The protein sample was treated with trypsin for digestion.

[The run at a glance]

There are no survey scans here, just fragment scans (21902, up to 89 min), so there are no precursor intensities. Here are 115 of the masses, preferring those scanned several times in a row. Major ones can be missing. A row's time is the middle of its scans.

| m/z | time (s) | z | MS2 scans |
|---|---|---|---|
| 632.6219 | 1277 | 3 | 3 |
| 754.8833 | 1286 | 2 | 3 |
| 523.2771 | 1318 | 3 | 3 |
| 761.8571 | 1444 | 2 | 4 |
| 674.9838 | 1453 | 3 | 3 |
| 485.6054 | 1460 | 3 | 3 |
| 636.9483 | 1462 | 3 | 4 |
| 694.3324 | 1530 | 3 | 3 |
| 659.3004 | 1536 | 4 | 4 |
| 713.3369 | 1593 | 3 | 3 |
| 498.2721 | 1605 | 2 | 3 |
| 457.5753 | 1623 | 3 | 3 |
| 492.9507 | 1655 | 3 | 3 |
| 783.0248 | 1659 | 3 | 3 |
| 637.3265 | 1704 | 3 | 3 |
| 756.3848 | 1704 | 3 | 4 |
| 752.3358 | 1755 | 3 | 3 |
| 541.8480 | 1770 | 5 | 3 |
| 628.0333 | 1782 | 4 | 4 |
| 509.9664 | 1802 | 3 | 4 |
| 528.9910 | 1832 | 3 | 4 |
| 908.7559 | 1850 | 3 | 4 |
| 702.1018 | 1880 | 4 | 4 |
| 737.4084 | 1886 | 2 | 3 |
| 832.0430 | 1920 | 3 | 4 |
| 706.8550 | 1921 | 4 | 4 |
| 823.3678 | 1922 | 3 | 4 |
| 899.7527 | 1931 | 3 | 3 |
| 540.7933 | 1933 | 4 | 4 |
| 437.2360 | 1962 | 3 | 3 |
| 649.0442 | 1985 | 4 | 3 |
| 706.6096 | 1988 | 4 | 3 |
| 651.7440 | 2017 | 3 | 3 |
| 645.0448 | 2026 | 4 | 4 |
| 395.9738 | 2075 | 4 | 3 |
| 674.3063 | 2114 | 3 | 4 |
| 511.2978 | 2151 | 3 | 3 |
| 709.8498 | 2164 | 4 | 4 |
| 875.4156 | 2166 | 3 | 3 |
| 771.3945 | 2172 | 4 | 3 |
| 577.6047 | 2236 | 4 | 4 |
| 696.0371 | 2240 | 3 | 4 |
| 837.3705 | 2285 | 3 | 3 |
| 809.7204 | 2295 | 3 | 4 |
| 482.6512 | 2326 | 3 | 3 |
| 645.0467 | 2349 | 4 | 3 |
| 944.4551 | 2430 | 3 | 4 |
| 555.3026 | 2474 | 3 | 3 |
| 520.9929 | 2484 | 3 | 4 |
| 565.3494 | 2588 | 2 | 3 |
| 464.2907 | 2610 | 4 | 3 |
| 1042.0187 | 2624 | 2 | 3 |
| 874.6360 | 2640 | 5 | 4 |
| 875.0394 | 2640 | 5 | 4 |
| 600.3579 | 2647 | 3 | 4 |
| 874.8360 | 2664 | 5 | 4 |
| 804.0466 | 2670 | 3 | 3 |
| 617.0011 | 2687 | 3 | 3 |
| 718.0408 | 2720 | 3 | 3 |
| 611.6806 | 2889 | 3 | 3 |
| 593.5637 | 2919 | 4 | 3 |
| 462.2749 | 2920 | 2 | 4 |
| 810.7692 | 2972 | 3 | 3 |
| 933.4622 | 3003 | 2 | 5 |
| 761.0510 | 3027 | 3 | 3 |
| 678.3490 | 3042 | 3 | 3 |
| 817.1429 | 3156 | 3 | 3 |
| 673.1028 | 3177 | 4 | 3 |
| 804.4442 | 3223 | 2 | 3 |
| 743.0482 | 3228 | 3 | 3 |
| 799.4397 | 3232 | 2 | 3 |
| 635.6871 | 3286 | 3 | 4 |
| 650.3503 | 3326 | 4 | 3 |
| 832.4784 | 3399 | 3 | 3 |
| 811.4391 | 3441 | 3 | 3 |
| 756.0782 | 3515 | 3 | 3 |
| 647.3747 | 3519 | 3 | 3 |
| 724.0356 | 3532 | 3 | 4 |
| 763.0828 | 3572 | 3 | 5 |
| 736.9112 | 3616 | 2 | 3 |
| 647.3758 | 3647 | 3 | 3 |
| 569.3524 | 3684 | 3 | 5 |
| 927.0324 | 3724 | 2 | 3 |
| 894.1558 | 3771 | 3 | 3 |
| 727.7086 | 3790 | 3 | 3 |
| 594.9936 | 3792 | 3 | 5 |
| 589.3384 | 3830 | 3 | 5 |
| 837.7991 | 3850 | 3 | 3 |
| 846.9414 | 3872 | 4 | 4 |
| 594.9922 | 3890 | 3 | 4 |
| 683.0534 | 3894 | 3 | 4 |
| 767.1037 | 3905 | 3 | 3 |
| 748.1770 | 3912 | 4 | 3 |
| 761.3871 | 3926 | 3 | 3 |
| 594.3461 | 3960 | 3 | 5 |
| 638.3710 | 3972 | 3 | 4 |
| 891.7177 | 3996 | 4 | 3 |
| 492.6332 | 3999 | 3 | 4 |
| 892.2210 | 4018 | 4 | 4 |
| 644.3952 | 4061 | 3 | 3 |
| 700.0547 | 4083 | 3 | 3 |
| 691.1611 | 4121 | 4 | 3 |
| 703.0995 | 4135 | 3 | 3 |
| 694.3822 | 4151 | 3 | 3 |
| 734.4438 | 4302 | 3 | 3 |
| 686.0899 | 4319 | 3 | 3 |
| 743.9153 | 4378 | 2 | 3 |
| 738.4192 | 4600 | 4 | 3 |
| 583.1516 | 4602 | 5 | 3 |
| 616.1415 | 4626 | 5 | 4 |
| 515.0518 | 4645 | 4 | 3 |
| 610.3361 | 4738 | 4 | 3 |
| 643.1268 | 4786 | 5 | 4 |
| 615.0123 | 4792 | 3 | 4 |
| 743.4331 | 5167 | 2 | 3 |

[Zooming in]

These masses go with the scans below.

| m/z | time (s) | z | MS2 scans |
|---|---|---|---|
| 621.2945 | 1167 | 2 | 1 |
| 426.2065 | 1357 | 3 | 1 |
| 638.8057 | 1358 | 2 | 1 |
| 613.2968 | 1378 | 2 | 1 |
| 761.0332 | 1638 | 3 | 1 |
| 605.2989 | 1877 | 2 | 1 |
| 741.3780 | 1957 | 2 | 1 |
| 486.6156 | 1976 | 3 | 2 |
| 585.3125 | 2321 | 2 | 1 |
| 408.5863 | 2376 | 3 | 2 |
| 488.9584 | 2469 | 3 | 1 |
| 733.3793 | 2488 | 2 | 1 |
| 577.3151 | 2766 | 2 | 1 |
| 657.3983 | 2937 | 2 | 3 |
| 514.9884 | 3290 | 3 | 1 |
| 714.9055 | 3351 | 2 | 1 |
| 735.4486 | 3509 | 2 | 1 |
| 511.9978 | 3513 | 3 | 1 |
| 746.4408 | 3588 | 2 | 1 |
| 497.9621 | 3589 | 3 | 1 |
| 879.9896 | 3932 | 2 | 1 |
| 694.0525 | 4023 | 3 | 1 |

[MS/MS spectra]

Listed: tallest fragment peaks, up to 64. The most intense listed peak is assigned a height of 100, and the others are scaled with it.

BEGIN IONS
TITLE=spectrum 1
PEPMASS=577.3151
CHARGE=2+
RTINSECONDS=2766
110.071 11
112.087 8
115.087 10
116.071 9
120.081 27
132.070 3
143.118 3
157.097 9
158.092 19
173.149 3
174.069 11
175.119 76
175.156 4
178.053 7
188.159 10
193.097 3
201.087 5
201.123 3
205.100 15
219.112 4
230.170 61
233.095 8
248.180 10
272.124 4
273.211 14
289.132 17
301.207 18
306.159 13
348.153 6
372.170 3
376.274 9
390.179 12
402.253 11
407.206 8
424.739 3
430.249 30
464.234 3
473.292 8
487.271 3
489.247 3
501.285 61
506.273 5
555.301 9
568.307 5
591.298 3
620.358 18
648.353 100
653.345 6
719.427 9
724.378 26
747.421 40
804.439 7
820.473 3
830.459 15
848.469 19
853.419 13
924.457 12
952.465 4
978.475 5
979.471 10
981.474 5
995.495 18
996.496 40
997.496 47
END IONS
Best candidate: (tmt)-AEAFVTMR, 99%
Peak identities:
648.353	b4
175.119	y1
230.170	cleaved tag
501.285	b3
747.421	b5
430.249	b2
120.081	immonium F
724.378	y6
158.092	y1-NH3
848.469	b6
620.358	a4
301.207	b1
289.132	y2-NH3
830.459	b6-H2O
205.100	int TM-CO
273.211	a1
853.419	y7
306.159	y2
390.179	y3-NH3
402.253	a2
719.427	a5
112.087	immonium R-NH3
473.292	a3
407.206	y3
233.095	int TM
653.345	y5
348.153	int EAF
568.307	precursor-H2O²⁺
201.087	int EA
506.273	y4
219.112	int AF
201.123	int VT
489.247	y4-NH3
820.473	a6

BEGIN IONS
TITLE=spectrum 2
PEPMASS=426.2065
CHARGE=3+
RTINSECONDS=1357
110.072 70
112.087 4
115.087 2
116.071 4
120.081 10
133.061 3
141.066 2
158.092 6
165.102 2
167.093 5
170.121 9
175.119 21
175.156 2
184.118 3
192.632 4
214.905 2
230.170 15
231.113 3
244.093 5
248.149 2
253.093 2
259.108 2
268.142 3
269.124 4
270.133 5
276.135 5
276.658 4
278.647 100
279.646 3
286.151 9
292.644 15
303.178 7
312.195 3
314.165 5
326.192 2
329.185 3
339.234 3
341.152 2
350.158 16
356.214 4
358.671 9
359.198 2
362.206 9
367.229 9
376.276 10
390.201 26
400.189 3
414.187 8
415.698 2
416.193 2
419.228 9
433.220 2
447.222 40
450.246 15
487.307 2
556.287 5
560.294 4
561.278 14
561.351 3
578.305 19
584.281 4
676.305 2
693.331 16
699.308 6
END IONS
Best candidate: (tmt)-C(cam)GHDQFQR, 99%
Peak identities:
110.072	immonium H
447.222	b2
390.201	b1
175.119	y1
578.305	y4
693.331	y5
350.158	b4²⁺
450.246	y3
230.170	cleaved tag
292.644	b3²⁺
561.278	y4-NH3
120.081	immonium F
286.151	y2-NH3
419.228	a2
362.206	a1
414.187	b5²⁺
303.178	y2
699.308	b4
158.092	y1-NH3
244.093	int DQ
556.287	a3
276.135	int QF
112.087	immonium R-NH3
584.281	b3
560.294	y4-H2O
415.698	y6²⁺
433.220	y3-NH3
253.093	int HD
341.152	b4-H2O²⁺
676.305	y5-NH3

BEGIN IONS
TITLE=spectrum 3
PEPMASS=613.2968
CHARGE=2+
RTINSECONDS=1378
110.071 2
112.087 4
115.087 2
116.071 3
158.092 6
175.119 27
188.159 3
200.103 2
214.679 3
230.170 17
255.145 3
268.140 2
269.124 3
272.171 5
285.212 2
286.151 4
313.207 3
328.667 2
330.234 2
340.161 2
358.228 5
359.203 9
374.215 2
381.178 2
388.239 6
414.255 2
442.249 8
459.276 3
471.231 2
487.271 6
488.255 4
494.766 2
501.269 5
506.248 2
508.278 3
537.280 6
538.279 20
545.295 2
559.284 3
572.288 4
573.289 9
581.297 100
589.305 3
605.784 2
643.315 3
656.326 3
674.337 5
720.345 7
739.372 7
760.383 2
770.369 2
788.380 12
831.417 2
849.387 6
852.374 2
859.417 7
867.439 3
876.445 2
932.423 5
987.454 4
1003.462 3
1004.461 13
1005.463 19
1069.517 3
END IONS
Best candidate: (tmt)-M(ox)EMTNAQR, 99%
Peak identities:
581.297	precursor-CH4SO²⁺
175.119	y1
230.170	cleaved tag
788.380	b5-CH4SO
573.289	b3-CH4SO
442.249	b2-CH4SO
859.417	b6-CH4SO
720.345	y6
158.092	y1-NH3
849.387	y7
674.337	b4-CH4SO
286.151	y2-NH3
488.255	y4
112.087	immonium R-NH3
589.305	y5
374.215	y3
471.231	y4-NH3
506.248	b2
852.374	b5

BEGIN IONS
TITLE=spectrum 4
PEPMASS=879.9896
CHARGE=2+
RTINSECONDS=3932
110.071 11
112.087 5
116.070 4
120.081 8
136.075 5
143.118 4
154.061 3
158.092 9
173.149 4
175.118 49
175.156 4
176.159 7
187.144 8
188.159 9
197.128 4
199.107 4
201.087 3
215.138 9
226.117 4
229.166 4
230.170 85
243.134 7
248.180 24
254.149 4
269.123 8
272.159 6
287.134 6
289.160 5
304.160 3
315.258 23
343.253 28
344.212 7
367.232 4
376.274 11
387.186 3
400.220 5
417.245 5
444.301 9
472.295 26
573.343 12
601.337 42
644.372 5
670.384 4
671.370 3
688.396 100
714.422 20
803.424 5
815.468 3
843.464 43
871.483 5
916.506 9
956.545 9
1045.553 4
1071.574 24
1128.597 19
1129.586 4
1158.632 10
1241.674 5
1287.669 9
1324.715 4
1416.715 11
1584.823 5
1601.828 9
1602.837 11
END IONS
Best candidate: (tmt)-LEELEIDGLTLER, 99%
Peak identities:
688.396	y6
230.170	cleaved tag
175.118	y1
843.464	b5
601.337	b3
343.253	b1
472.295	b2
1071.574	b7
315.258	a1
714.422	b4
1128.597	b8
573.343	a3
1416.715	y12
1158.632	y10
916.506	y8
444.301	a2
956.545	b6
1287.669	y11
215.138	int LT
158.092	y1-NH3
187.144	int LT-CO
243.134	int EL
272.159	int GLT
287.134	y2-NH3
417.245	y3
803.424	y7
400.220	y3-NH3
1241.674	b9
112.087	immonium R-NH3
1045.553	y9
670.384	y6-H2O
254.149	int GLT-H2O
197.128	int LT-H2O
1324.715	b10-H2O
671.370	y6-NH3
304.160	y2
387.186	int DGLT
815.468	a5

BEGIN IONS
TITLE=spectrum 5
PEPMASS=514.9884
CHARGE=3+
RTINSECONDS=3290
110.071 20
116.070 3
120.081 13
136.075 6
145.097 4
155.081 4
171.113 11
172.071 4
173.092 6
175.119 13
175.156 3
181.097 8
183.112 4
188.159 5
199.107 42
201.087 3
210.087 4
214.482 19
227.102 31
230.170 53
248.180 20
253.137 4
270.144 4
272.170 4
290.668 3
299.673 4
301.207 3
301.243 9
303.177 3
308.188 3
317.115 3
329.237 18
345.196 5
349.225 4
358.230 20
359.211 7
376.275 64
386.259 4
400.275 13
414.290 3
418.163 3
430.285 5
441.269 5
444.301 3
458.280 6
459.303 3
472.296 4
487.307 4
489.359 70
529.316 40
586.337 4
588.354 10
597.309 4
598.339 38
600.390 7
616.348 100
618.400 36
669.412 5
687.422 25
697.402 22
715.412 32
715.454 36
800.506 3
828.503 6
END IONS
Best candidate: (tmt)-VAESVIPEIK(tmt), 99%
Peak identities:
616.348	b4
489.359	y2
376.275	y1
230.170	cleaved tag
199.107	int PE-CO
529.316	b3
598.339	b4-H2O
715.454	y4
618.400	y3
715.412	b5
227.102	int PE
687.422	a5
697.402	b5-H2O
358.230	y4²⁺
329.237	b1
400.275	b2
588.354	a4
301.243	a1
600.390	y3-H2O
173.092	int AE-CO
828.503	b6
349.225	y4-H2O²⁺
800.506	a6
201.087	int AE

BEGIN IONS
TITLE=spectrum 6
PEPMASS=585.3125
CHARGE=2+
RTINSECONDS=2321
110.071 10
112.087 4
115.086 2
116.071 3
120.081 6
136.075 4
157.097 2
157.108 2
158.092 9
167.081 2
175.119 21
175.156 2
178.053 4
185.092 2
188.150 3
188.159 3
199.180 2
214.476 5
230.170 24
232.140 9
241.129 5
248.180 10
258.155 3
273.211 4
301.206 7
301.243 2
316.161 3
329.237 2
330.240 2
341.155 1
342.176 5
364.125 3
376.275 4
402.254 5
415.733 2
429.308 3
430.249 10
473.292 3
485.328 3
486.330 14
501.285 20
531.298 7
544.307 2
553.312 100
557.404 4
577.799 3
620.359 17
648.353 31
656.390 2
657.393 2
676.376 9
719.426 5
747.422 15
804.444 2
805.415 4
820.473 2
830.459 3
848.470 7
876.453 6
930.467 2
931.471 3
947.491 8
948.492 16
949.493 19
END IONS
Against scan 1, this peptide measures about 15.99 Da heavier. Shared peaks include that scan's b1, b2, b3, b4, b5, b6 and y1.
Best candidate: (tmt)-AEAFVTM(ox)R, 99%
Peak identities:
553.312	precursor-CH4SO²⁺
648.353	b4
230.170	cleaved tag
175.119	y1
501.285	b3
620.359	a4
747.422	b5
430.249	b2
158.092	y1-NH3
676.376	y6-CH4SO
301.206	b1
848.470	b6
120.081	immonium F
402.254	a2
719.426	a5
273.211	a1
112.087	immonium R-NH3
805.415	y7-CH4SO
830.459	b6-H2O
258.155	y2-CH4SO
473.292	a3
820.473	a6
157.108	y1-H2O

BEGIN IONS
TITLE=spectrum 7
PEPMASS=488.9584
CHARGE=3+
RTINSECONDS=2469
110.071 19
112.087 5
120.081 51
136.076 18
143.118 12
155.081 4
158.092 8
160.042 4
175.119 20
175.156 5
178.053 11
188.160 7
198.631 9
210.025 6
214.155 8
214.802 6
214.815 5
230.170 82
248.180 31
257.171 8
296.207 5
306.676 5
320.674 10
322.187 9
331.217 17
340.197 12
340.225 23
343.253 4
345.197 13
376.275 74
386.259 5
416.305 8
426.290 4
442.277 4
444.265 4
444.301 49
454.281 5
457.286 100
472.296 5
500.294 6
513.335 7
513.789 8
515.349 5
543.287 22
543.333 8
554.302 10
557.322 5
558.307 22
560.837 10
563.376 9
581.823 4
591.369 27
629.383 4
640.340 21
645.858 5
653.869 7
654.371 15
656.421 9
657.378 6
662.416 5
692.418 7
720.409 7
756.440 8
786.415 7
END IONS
Best candidate: none found

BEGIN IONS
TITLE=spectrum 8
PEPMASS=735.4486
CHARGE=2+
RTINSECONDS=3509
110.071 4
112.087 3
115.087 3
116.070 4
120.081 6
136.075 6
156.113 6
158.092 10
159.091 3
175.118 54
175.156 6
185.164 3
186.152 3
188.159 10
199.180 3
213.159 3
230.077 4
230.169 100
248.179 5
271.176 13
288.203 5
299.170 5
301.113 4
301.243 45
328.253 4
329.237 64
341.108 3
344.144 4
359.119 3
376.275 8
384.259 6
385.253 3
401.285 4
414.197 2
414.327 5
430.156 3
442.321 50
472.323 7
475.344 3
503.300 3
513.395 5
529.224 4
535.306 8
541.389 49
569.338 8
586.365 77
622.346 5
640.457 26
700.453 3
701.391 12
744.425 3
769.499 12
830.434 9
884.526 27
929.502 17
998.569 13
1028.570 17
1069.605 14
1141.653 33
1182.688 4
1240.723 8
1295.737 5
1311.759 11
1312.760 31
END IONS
Best candidate: (tmt)-VLVVEDNALLR, 99%
Peak identities:
230.169	cleaved tag
586.365	y5
329.237	b1
175.118	y1
442.321	b2
541.389	b3
301.243	a1
1141.653	y10
884.526	b6
640.457	b4
929.502	y8
1028.570	y9
1069.605	b8
271.176	y2-NH3
998.569	b7
769.499	b5
701.391	y6
158.092	y1-NH3
830.434	y7
569.338	y5-NH3
472.323	y4
384.259	y3-NH3
513.395	a3
299.170	int NAL
414.327	a2
288.203	y2
301.113	int DNA
401.285	y3
344.144	int VED
230.077	int DN
1182.688	b9
213.159	int LV
112.087	immonium R-NH3
359.119	int EDN
341.108	int EDN-H2O
430.156	int EDNA
185.164	int LV-CO
414.197	int DNAL

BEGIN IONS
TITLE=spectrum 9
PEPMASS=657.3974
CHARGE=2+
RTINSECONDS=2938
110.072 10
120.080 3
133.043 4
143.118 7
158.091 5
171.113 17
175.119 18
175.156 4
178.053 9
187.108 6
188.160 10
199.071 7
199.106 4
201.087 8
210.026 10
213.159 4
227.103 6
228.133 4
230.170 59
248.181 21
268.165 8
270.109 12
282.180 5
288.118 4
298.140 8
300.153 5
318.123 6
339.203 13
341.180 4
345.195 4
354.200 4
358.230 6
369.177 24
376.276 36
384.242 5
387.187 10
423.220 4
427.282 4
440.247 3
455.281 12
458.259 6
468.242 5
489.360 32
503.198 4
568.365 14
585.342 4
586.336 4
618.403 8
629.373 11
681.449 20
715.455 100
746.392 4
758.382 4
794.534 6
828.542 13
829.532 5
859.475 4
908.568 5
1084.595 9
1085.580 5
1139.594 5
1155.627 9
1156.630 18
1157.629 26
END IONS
Against scan 5, this peptide measures about 229.16 Da lighter. Shared peaks include scan 5's y1, y2, y3 and y4. Shifted by that mass: that scan's b2 to 171.113, b3 to 300.153, b4 to 387.187.
Best candidate: VAESVIPEIK(tmt), 99%
Peak identities:
715.455	y4
230.170	cleaved tag
376.276	y1
489.360	y2
369.177	b4-H2O
171.113	b2
828.542	y5
270.109	int AES-H2O
387.187	b4
618.403	y3
143.118	a2
300.153	b3
468.242	b5-H2O
288.118	int AES

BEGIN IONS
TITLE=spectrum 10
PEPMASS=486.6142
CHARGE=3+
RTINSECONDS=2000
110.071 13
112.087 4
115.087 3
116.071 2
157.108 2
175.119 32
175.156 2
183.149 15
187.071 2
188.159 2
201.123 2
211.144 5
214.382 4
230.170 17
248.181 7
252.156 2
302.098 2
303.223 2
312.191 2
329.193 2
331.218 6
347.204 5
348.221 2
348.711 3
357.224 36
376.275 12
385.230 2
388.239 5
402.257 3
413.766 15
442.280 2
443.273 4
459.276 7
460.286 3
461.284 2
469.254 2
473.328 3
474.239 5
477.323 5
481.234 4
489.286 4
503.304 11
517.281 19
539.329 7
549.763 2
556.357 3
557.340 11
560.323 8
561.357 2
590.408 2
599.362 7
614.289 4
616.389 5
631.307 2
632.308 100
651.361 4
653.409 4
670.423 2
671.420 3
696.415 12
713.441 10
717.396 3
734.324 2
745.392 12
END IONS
Best candidate: (tmt)-TGEDIPITARR, 99%
Peak identities:
632.308	b4
357.224	y6²⁺
175.119	y1
517.281	b3
230.170	cleaved tag
413.766	y7²⁺
183.149	int IP-CO
696.415	y6-NH3
745.392	b5
503.304	y4
713.441	y6
539.329	int PITAR
599.362	y5-NH3
331.218	b1
211.144	int IP
388.239	b2
616.389	y5
112.087	immonium R-NH3
489.286	a3
348.711	y6-NH3²⁺
717.396	a5
402.257	y3
252.156	y4²⁺
329.193	int TAR
385.230	y3-NH3
303.223	a1
442.280	int ITAR
312.191	int PIT
348.221	y6-H2O²⁺
157.108	y1-H2O
302.098	int GED
187.071	int GE

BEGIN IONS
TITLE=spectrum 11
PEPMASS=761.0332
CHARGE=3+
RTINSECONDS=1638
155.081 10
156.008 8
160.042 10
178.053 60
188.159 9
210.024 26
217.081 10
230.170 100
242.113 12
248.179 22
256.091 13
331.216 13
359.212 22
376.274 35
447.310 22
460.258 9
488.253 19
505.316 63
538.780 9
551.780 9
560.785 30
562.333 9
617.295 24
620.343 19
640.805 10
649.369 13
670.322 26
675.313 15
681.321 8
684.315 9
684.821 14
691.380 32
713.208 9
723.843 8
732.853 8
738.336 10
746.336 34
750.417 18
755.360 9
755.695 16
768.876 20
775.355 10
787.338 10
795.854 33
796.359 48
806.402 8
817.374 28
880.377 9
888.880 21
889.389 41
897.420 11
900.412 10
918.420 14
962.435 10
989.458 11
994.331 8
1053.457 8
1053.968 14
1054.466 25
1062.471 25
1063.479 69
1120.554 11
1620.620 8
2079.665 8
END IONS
Best candidate: (tmt)-EEEEATASERNDADEK(tmt), 99%
Peak identities:
230.170	cleaved tag
505.316	y2
796.359	b12²⁺ 13C
889.389	b14²⁺ 13C
376.274	y1
746.336	b4
795.854	b12²⁺
691.380	y4
817.374	b5
617.295	b3
359.212	b1
888.880	b14²⁺
488.253	b2
620.343	y3
755.695	precursor-NH3³⁺ 13C
918.420	b6
331.216	a1
989.458	b7
897.420	y14²⁺
900.412	b6-H2O
738.336	b11²⁺
787.338	b12-NH3²⁺
538.780	y7²⁺
880.377	b14-NH3²⁺
460.258	a2
755.360	precursor-NH3³⁺
681.321	b10²⁺
732.853	y11²⁺
806.402	y5

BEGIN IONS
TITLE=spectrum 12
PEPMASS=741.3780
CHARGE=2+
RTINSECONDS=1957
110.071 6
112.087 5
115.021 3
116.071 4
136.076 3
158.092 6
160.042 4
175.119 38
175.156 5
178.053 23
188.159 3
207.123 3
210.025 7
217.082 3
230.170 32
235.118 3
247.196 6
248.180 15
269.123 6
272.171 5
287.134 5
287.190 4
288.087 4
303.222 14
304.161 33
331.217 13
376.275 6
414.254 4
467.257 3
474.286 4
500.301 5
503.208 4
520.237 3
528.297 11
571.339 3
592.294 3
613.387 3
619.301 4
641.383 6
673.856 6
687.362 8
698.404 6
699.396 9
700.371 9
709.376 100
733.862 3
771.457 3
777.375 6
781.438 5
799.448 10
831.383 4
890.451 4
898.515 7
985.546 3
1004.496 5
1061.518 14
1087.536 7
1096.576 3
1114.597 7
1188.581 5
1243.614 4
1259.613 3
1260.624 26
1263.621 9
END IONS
Best candidate: (tmt)-TM(ox)NLGTVSEER, 99%
Peak identities:
709.376	precursor-CH4SO²⁺
175.119	y1
304.161	y2
230.170	cleaved tag
303.222	a1
331.217	b1
528.297	b3-CH4SO
799.448	b6-CH4SO
687.362	b4-H2O
1087.536	y10-CH4SO
1114.597	b9-CH4SO
898.515	b7-CH4SO
158.092	y1-NH3
777.375	y7
641.383	b4-CH4SO
698.404	b5-CH4SO
112.087	immonium R-NH3
287.134	y2-NH3
1004.496	y9
414.254	b2-CH4SO
619.301	y5
890.451	y8
503.208	y4-NH3
985.546	b8-CH4SO
592.294	b3
520.237	y4

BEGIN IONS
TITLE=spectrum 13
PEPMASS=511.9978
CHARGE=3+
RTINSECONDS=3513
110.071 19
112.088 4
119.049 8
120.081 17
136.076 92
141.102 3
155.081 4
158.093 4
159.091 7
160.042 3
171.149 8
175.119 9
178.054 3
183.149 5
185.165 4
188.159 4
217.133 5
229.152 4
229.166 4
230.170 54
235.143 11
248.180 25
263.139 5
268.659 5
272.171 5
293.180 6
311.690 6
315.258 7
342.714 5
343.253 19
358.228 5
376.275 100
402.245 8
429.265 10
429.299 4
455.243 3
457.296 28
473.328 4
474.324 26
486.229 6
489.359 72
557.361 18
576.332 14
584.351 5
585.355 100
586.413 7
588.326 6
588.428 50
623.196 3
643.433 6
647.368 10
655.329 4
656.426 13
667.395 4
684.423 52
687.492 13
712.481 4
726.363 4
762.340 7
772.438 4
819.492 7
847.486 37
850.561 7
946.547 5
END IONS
Best candidate: (tmt)-INQVYVVLK(tmt), 99%
Peak identities:
585.355	b3
376.275	y1
136.076	immonium Y
489.359	y2
230.170	cleaved tag
684.423	b4
588.428	y3
847.486	b5
457.296	b2
343.253	b1
557.361	a3
656.426	a4
687.492	y4
235.143	int VY-CO
315.258	a1
819.492	a5
850.561	y5
263.139	int VY
946.547	b6
429.299	a2
667.395	b4-NH3

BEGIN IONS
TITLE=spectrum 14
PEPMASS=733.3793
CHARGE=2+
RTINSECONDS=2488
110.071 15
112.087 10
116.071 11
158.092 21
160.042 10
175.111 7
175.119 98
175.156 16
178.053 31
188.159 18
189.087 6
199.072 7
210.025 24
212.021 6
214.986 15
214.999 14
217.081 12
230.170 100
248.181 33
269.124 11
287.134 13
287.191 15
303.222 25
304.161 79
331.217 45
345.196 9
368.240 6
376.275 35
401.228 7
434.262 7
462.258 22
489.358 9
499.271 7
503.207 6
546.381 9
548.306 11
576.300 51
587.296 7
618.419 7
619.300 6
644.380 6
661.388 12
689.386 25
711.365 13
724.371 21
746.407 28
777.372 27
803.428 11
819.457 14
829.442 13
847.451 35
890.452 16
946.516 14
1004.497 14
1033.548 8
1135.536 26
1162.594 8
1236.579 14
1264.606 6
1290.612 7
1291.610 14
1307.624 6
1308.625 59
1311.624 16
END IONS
Against scan 12, the neutral mass is about 16.00 Da lighter. Recurring here: scan 12's b1, y1, y2, y5, y7, y8 and y9. Moved by the same mass: that scan's b3 to 576.300.
Best candidate: (tmt)-TMNLGTVSEER, 99%
Peak identities:
230.170	cleaved tag
175.119	y1
304.161	y2
576.300	b3
331.217	b1
847.451	b6
746.407	b5
777.372	y7
1135.536	y10
689.386	b4
303.222	a1
462.258	b2
724.371	precursor-H2O²⁺
158.092	y1-NH3
890.452	y8
819.457	a6
946.516	b7
1004.497	y9
829.442	b6-H2O
287.134	y2-NH3
217.081	int SE
661.388	a4
548.306	a3
112.087	immonium R-NH3
1162.594	b9
1033.548	b8
199.072	int SE-H2O
434.262	a2
619.300	y5
503.207	y4-NH3
189.087	int SE-CO

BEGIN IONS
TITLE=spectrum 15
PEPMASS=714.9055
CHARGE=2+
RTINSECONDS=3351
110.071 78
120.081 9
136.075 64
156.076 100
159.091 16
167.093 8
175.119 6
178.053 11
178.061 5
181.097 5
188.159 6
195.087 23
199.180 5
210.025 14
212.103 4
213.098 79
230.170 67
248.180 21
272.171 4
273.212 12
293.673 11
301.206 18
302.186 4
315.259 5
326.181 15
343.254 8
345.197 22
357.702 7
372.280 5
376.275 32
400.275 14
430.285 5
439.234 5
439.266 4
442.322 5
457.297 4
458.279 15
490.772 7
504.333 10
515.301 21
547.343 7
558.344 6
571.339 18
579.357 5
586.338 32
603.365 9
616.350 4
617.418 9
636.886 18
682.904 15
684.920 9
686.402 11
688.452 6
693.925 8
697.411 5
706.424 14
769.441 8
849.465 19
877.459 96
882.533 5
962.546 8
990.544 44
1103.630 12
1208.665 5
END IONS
Best candidate: (tmt)-DIGAQYIIIGH, 99%
Peak identities:
156.076	y1
877.459	b6
213.098	y2
110.071	immonium H
230.170	cleaved tag
136.075	immonium Y
990.544	b7
586.338	b4
195.087	y2-H2O
345.197	b1
515.301	b3
849.465	a6
326.181	y3
458.279	b2
1103.630	b8
962.546	a7
558.344	a4
430.285	a2
439.266	y4

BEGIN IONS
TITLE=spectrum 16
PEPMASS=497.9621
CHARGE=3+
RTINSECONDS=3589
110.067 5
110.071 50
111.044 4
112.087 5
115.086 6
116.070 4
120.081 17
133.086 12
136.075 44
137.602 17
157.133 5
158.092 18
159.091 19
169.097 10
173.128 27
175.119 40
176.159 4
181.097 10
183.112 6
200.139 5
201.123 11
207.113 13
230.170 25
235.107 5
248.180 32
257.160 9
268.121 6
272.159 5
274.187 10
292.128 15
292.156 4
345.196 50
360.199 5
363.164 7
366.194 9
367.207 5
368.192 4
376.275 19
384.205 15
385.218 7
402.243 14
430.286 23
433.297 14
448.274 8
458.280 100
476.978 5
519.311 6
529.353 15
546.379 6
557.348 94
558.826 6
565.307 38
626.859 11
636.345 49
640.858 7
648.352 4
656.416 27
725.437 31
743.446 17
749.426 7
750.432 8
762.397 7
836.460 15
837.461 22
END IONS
Best candidate: (tmt)-DLVVSLAYQVR, 99%
Peak identities:
458.280	b2
557.348	b3
345.196	b1
636.345	y5
136.075	immonium Y
175.119	y1
565.307	y4
725.437	b5-H2O
173.128	int SL-CO
656.416	b4
230.170	cleaved tag
430.286	a2
158.092	y1-NH3
743.446	b5
529.353	a3
836.460	y7
292.128	int YQ
402.243	y3
207.113	int AY-CO
201.123	int SL
274.187	y2
257.160	y2-NH3
385.218	y3-NH3
363.164	int AYQ
749.426	y6
183.112	int SL-H2O
112.087	immonium R-NH3
272.159	int SLA
235.107	int AY

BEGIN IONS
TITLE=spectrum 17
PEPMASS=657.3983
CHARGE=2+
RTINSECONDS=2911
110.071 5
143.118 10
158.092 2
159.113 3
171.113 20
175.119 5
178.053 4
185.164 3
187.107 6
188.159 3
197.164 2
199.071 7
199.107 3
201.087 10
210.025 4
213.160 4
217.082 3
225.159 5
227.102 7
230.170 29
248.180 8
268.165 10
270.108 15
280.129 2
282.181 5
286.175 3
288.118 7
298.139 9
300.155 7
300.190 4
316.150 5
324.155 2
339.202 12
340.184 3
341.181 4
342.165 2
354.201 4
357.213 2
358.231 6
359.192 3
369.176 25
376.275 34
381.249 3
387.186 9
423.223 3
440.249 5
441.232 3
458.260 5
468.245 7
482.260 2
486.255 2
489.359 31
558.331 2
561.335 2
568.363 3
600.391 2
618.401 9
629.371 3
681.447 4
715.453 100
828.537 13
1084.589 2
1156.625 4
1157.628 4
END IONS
The same precursor as scan 9 and at about the same time. Shared peaks include that scan's b2, b3, b4, y1, y2, y3, y4 and y5.
Best candidate: VAESVIPEIK(tmt), 99%
Peak identities:
715.453	y4
376.275	y1
489.359	y2
230.170	cleaved tag
369.176	b4-H2O
171.113	b2
270.108	int AES-H2O
828.537	y5
201.087	int AE
143.118	a2
298.139	int ESV-H2O
618.401	y3
387.186	b4
288.118	int AES
227.102	int PE
300.155	b3
199.071	int ES-H2O
468.245	b5-H2O
187.107	int SV
458.260	a5
282.181	int SVI-H2O
316.150	int ESV
213.160	int VI
300.190	int SVI
185.164	int VI-CO
359.192	a4
199.107	int PE-CO
340.184	int IPE
217.082	int ES
159.113	int SV-CO
600.391	y3-H2O
486.255	b5

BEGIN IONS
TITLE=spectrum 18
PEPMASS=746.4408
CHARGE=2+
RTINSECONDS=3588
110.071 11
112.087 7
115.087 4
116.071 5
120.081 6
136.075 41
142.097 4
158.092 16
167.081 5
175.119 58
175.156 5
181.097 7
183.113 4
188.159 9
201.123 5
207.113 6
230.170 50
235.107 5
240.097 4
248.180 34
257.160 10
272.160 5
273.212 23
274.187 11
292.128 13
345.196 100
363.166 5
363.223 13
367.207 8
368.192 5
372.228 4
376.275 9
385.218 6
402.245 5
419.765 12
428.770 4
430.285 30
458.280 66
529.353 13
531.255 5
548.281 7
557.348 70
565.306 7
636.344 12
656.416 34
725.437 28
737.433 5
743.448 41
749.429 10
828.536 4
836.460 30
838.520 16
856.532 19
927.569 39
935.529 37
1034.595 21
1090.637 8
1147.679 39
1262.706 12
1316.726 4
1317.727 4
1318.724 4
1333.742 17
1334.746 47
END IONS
Same neutral mass as scan 16, in a different charge state and at about the same time. Recurring here: scan 16's b5, y1, y2, y3, y4, y5, y6 and y7.
Best candidate: (tmt)-DLVVSLAYQVR, 99%
Peak identities:
345.196	b1
557.348	b3
458.280	b2
175.119	y1
230.170	cleaved tag
136.075	immonium Y
743.448	b5
1147.679	y10
927.569	b7
935.529	y8
656.416	b4
836.460	y7
430.285	a2
725.437	b5-H2O
1034.595	y9
856.532	b6
838.520	b6-H2O
158.092	y1-NH3
529.353	a3
292.128	int YQ
636.344	y5
274.187	y2
257.160	y2-NH3
749.429	y6
1090.637	b8
565.306	y4
112.087	immonium R-NH3
548.281	y4-NH3
385.218	y3-NH3
207.113	int AY-CO
737.433	precursor-H2O²⁺
201.123	int SL
235.107	int AY
363.166	int AYQ
402.245	y3
272.160	int SLA
828.536	a6
183.113	int SL-H2O

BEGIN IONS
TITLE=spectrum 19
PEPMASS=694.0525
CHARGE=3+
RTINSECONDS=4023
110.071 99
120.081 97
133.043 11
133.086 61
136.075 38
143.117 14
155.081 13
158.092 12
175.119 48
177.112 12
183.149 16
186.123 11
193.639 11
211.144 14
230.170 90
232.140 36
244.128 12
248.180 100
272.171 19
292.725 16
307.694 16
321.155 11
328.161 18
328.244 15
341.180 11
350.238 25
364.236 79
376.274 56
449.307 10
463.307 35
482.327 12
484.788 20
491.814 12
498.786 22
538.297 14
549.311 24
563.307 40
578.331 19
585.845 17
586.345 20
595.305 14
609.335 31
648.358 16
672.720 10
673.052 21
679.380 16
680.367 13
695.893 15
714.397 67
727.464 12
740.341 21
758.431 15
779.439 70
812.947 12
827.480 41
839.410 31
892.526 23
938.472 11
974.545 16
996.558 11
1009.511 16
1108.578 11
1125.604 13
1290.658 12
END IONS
Best candidate: (tmt)-LRDVVIGMGAC(cam)TDSK(tmt), 90%
Peak identities:
230.170	cleaved tag
376.274	y1
463.307	y2
839.410	y5
586.345	b9²⁺ 13C
578.331	y3
585.845	b9²⁺
679.380	y4
307.694	b3²⁺
482.327	b2-NH3
491.814	b7²⁺
133.043	immonium C(cam)

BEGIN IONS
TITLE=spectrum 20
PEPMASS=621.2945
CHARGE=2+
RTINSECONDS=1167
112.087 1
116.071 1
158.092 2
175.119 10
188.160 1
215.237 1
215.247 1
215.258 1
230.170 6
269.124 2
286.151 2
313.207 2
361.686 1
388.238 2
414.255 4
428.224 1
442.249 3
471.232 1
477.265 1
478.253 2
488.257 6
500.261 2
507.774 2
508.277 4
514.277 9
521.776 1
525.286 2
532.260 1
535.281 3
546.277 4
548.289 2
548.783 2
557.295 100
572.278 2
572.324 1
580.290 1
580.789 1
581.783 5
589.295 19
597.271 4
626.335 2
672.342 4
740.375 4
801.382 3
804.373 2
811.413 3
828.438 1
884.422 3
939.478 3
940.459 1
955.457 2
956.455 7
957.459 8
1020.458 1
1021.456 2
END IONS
Compared with scan 3, this peptide measures about 16.00 Da heavier. The peaks in common include scan 3's y1, y4 and y5.
Best candidate: (tmt)-M(ox)EM(ox)TNAQR, 90%
Peak identities:
589.295	y5
175.119	y1
488.257	y4
230.170	cleaved tag
672.342	y6-CH4SO
442.249	b2-CH4SO
801.382	y7-CH4SO
286.151	y2-NH3
572.278	y5-NH3
478.253	a2
158.092	y1-NH3
804.373	b5-CH4SO
112.087	immonium R-NH3
471.232	y4-NH3

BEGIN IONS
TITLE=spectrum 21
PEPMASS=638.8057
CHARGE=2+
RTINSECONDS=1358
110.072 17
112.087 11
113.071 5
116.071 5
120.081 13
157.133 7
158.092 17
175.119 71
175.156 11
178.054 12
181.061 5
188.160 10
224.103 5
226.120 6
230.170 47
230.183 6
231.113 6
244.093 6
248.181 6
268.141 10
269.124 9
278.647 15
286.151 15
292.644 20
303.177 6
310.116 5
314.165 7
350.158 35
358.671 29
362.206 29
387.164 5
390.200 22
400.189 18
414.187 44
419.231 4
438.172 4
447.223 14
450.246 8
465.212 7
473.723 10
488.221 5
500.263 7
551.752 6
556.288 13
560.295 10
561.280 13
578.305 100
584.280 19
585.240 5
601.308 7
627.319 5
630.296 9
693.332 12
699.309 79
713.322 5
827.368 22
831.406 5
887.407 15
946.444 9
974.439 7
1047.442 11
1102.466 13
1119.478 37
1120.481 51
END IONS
Same neutral mass as scan 2, in a different charge state and at about the same time. The peaks in common include that scan's b4, b4²⁺, b5²⁺, y1, y2, y3, y4 and y5.
Best candidate: (tmt)-C(cam)GHDQFQR, 99%
Peak identities:
578.305	y4
699.309	b4
175.119	y1
230.170	cleaved tag
414.187	b5²⁺
350.158	b4²⁺
362.206	a1
827.368	b5
390.200	b1
584.280	b3
158.092	y1-NH3
110.072	immonium H
286.151	y2-NH3
887.407	y7
447.223	b2
120.081	immonium F
561.280	y4-NH3
556.288	a3
693.332	y5
112.087	immonium R-NH3
560.295	y4-H2O
630.296	precursor-NH3²⁺
946.444	a6
450.246	y3
974.439	b6
244.093	int DQ
303.177	y2
551.752	b7²⁺
310.116	int GHD
438.172	int GHDQ
419.231	a2

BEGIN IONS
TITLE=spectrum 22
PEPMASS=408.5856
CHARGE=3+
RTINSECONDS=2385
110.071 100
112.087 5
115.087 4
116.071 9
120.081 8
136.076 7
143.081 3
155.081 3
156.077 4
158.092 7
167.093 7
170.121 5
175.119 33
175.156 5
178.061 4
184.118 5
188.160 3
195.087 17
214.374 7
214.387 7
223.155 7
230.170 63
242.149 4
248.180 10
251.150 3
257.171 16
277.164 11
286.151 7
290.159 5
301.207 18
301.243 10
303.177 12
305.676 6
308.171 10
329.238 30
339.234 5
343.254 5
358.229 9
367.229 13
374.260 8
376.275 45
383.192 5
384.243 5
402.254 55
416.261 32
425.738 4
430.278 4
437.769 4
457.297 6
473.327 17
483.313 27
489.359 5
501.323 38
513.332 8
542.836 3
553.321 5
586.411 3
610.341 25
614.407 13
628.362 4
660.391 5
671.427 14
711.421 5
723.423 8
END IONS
Best candidate: (tmt)-ATVLGHIQR, 99%
Peak identities:
110.071	immonium H
230.170	cleaved tag
402.254	b2
501.323	b3
175.119	y1
416.261	y3
483.313	b3-H2O
610.341	y5
301.207	b1
195.087	int GH
473.327	a3
671.427	b5
614.407	b4
303.177	y2
277.164	y4²⁺
308.171	int LGH
374.260	a2
723.423	y6
158.092	y1-NH3
223.155	int HI-CO
286.151	y2-NH3
167.093	int GH-CO
305.676	y5²⁺
553.321	y4
112.087	immonium R-NH3
384.243	b2-H2O
242.149	int IQ
251.150	int HI
586.411	a4

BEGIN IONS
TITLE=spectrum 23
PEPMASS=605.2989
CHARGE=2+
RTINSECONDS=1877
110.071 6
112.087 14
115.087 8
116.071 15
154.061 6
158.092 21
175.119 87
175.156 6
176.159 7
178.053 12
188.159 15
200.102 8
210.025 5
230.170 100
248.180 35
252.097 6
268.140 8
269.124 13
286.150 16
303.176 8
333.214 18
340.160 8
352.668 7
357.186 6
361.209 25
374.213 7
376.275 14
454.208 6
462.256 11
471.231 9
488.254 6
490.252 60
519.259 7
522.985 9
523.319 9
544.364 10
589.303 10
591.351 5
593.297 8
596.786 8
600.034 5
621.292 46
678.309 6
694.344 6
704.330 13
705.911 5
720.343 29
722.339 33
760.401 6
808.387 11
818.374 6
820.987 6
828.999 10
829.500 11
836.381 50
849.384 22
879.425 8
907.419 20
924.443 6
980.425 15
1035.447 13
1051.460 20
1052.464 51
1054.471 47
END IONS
Relative to scan 3, this peptide measures about 16.00 Da lighter. Shared peaks include that scan's y1, y3, y4, y5, y6 and y7. Shifted by that mass: scan 3's b2 to 490.252, b5 to 836.381.
Best candidate: (tmt)-MEMTNAQR, 99%
Peak identities:
230.170	cleaved tag
175.119	y1
490.252	b2
836.381	b5
621.292	b3
722.339	b4
720.343	y6
361.209	b1
849.384	y7
158.092	y1-NH3
907.419	b6
333.214	a1
286.150	y2-NH3
112.087	immonium R-NH3
704.330	b4-H2O
462.256	a2
808.387	a5
589.303	y5
471.231	y4-NH3
593.297	a3
596.786	precursor-NH3²⁺
200.102	int AQ
879.425	a6
303.176	y2
374.213	y3
488.254	y4
818.374	b5-H2O
357.186	y3-NH3
694.344	a4

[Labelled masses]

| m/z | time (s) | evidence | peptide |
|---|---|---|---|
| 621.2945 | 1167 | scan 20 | (tmt)-M(ox)EM(ox)TNAQR |
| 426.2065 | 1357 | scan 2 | (tmt)-C(cam)GHDQFQR |
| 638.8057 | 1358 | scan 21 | (tmt)-C(cam)GHDQFQR |
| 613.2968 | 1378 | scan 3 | (tmt)-M(ox)EMTNAQR |
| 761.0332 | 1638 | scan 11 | (tmt)-EEEEATASERNDADEK(tmt) |
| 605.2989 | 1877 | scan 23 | (tmt)-MEMTNAQR |
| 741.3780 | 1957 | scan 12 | (tmt)-TM(ox)NLGTVSEER |
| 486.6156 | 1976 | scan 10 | (tmt)-TGEDIPITARR |
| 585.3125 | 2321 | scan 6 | (tmt)-AEAFVTM(ox)R |
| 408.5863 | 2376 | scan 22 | (tmt)-ATVLGHIQR |
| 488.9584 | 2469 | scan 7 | no label |
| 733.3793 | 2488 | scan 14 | (tmt)-TMNLGTVSEER |
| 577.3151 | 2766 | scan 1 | (tmt)-AEAFVTMR |
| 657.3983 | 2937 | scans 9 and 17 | VAESVIPEIK(tmt) |
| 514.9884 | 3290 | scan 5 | (tmt)-VAESVIPEIK(tmt) |
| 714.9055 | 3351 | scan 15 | (tmt)-DIGAQYIIIGH |
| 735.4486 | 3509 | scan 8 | (tmt)-VLVVEDNALLR |
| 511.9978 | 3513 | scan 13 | (tmt)-INQVYVVLK(tmt) |
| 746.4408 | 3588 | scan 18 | (tmt)-DLVVSLAYQVR |
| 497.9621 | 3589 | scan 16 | (tmt)-DLVVSLAYQVR |
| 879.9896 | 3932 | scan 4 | (tmt)-LEELEIDGLTLER |
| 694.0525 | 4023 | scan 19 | (tmt)-LRDVVIGMGAC(cam)TDSK(tmt) |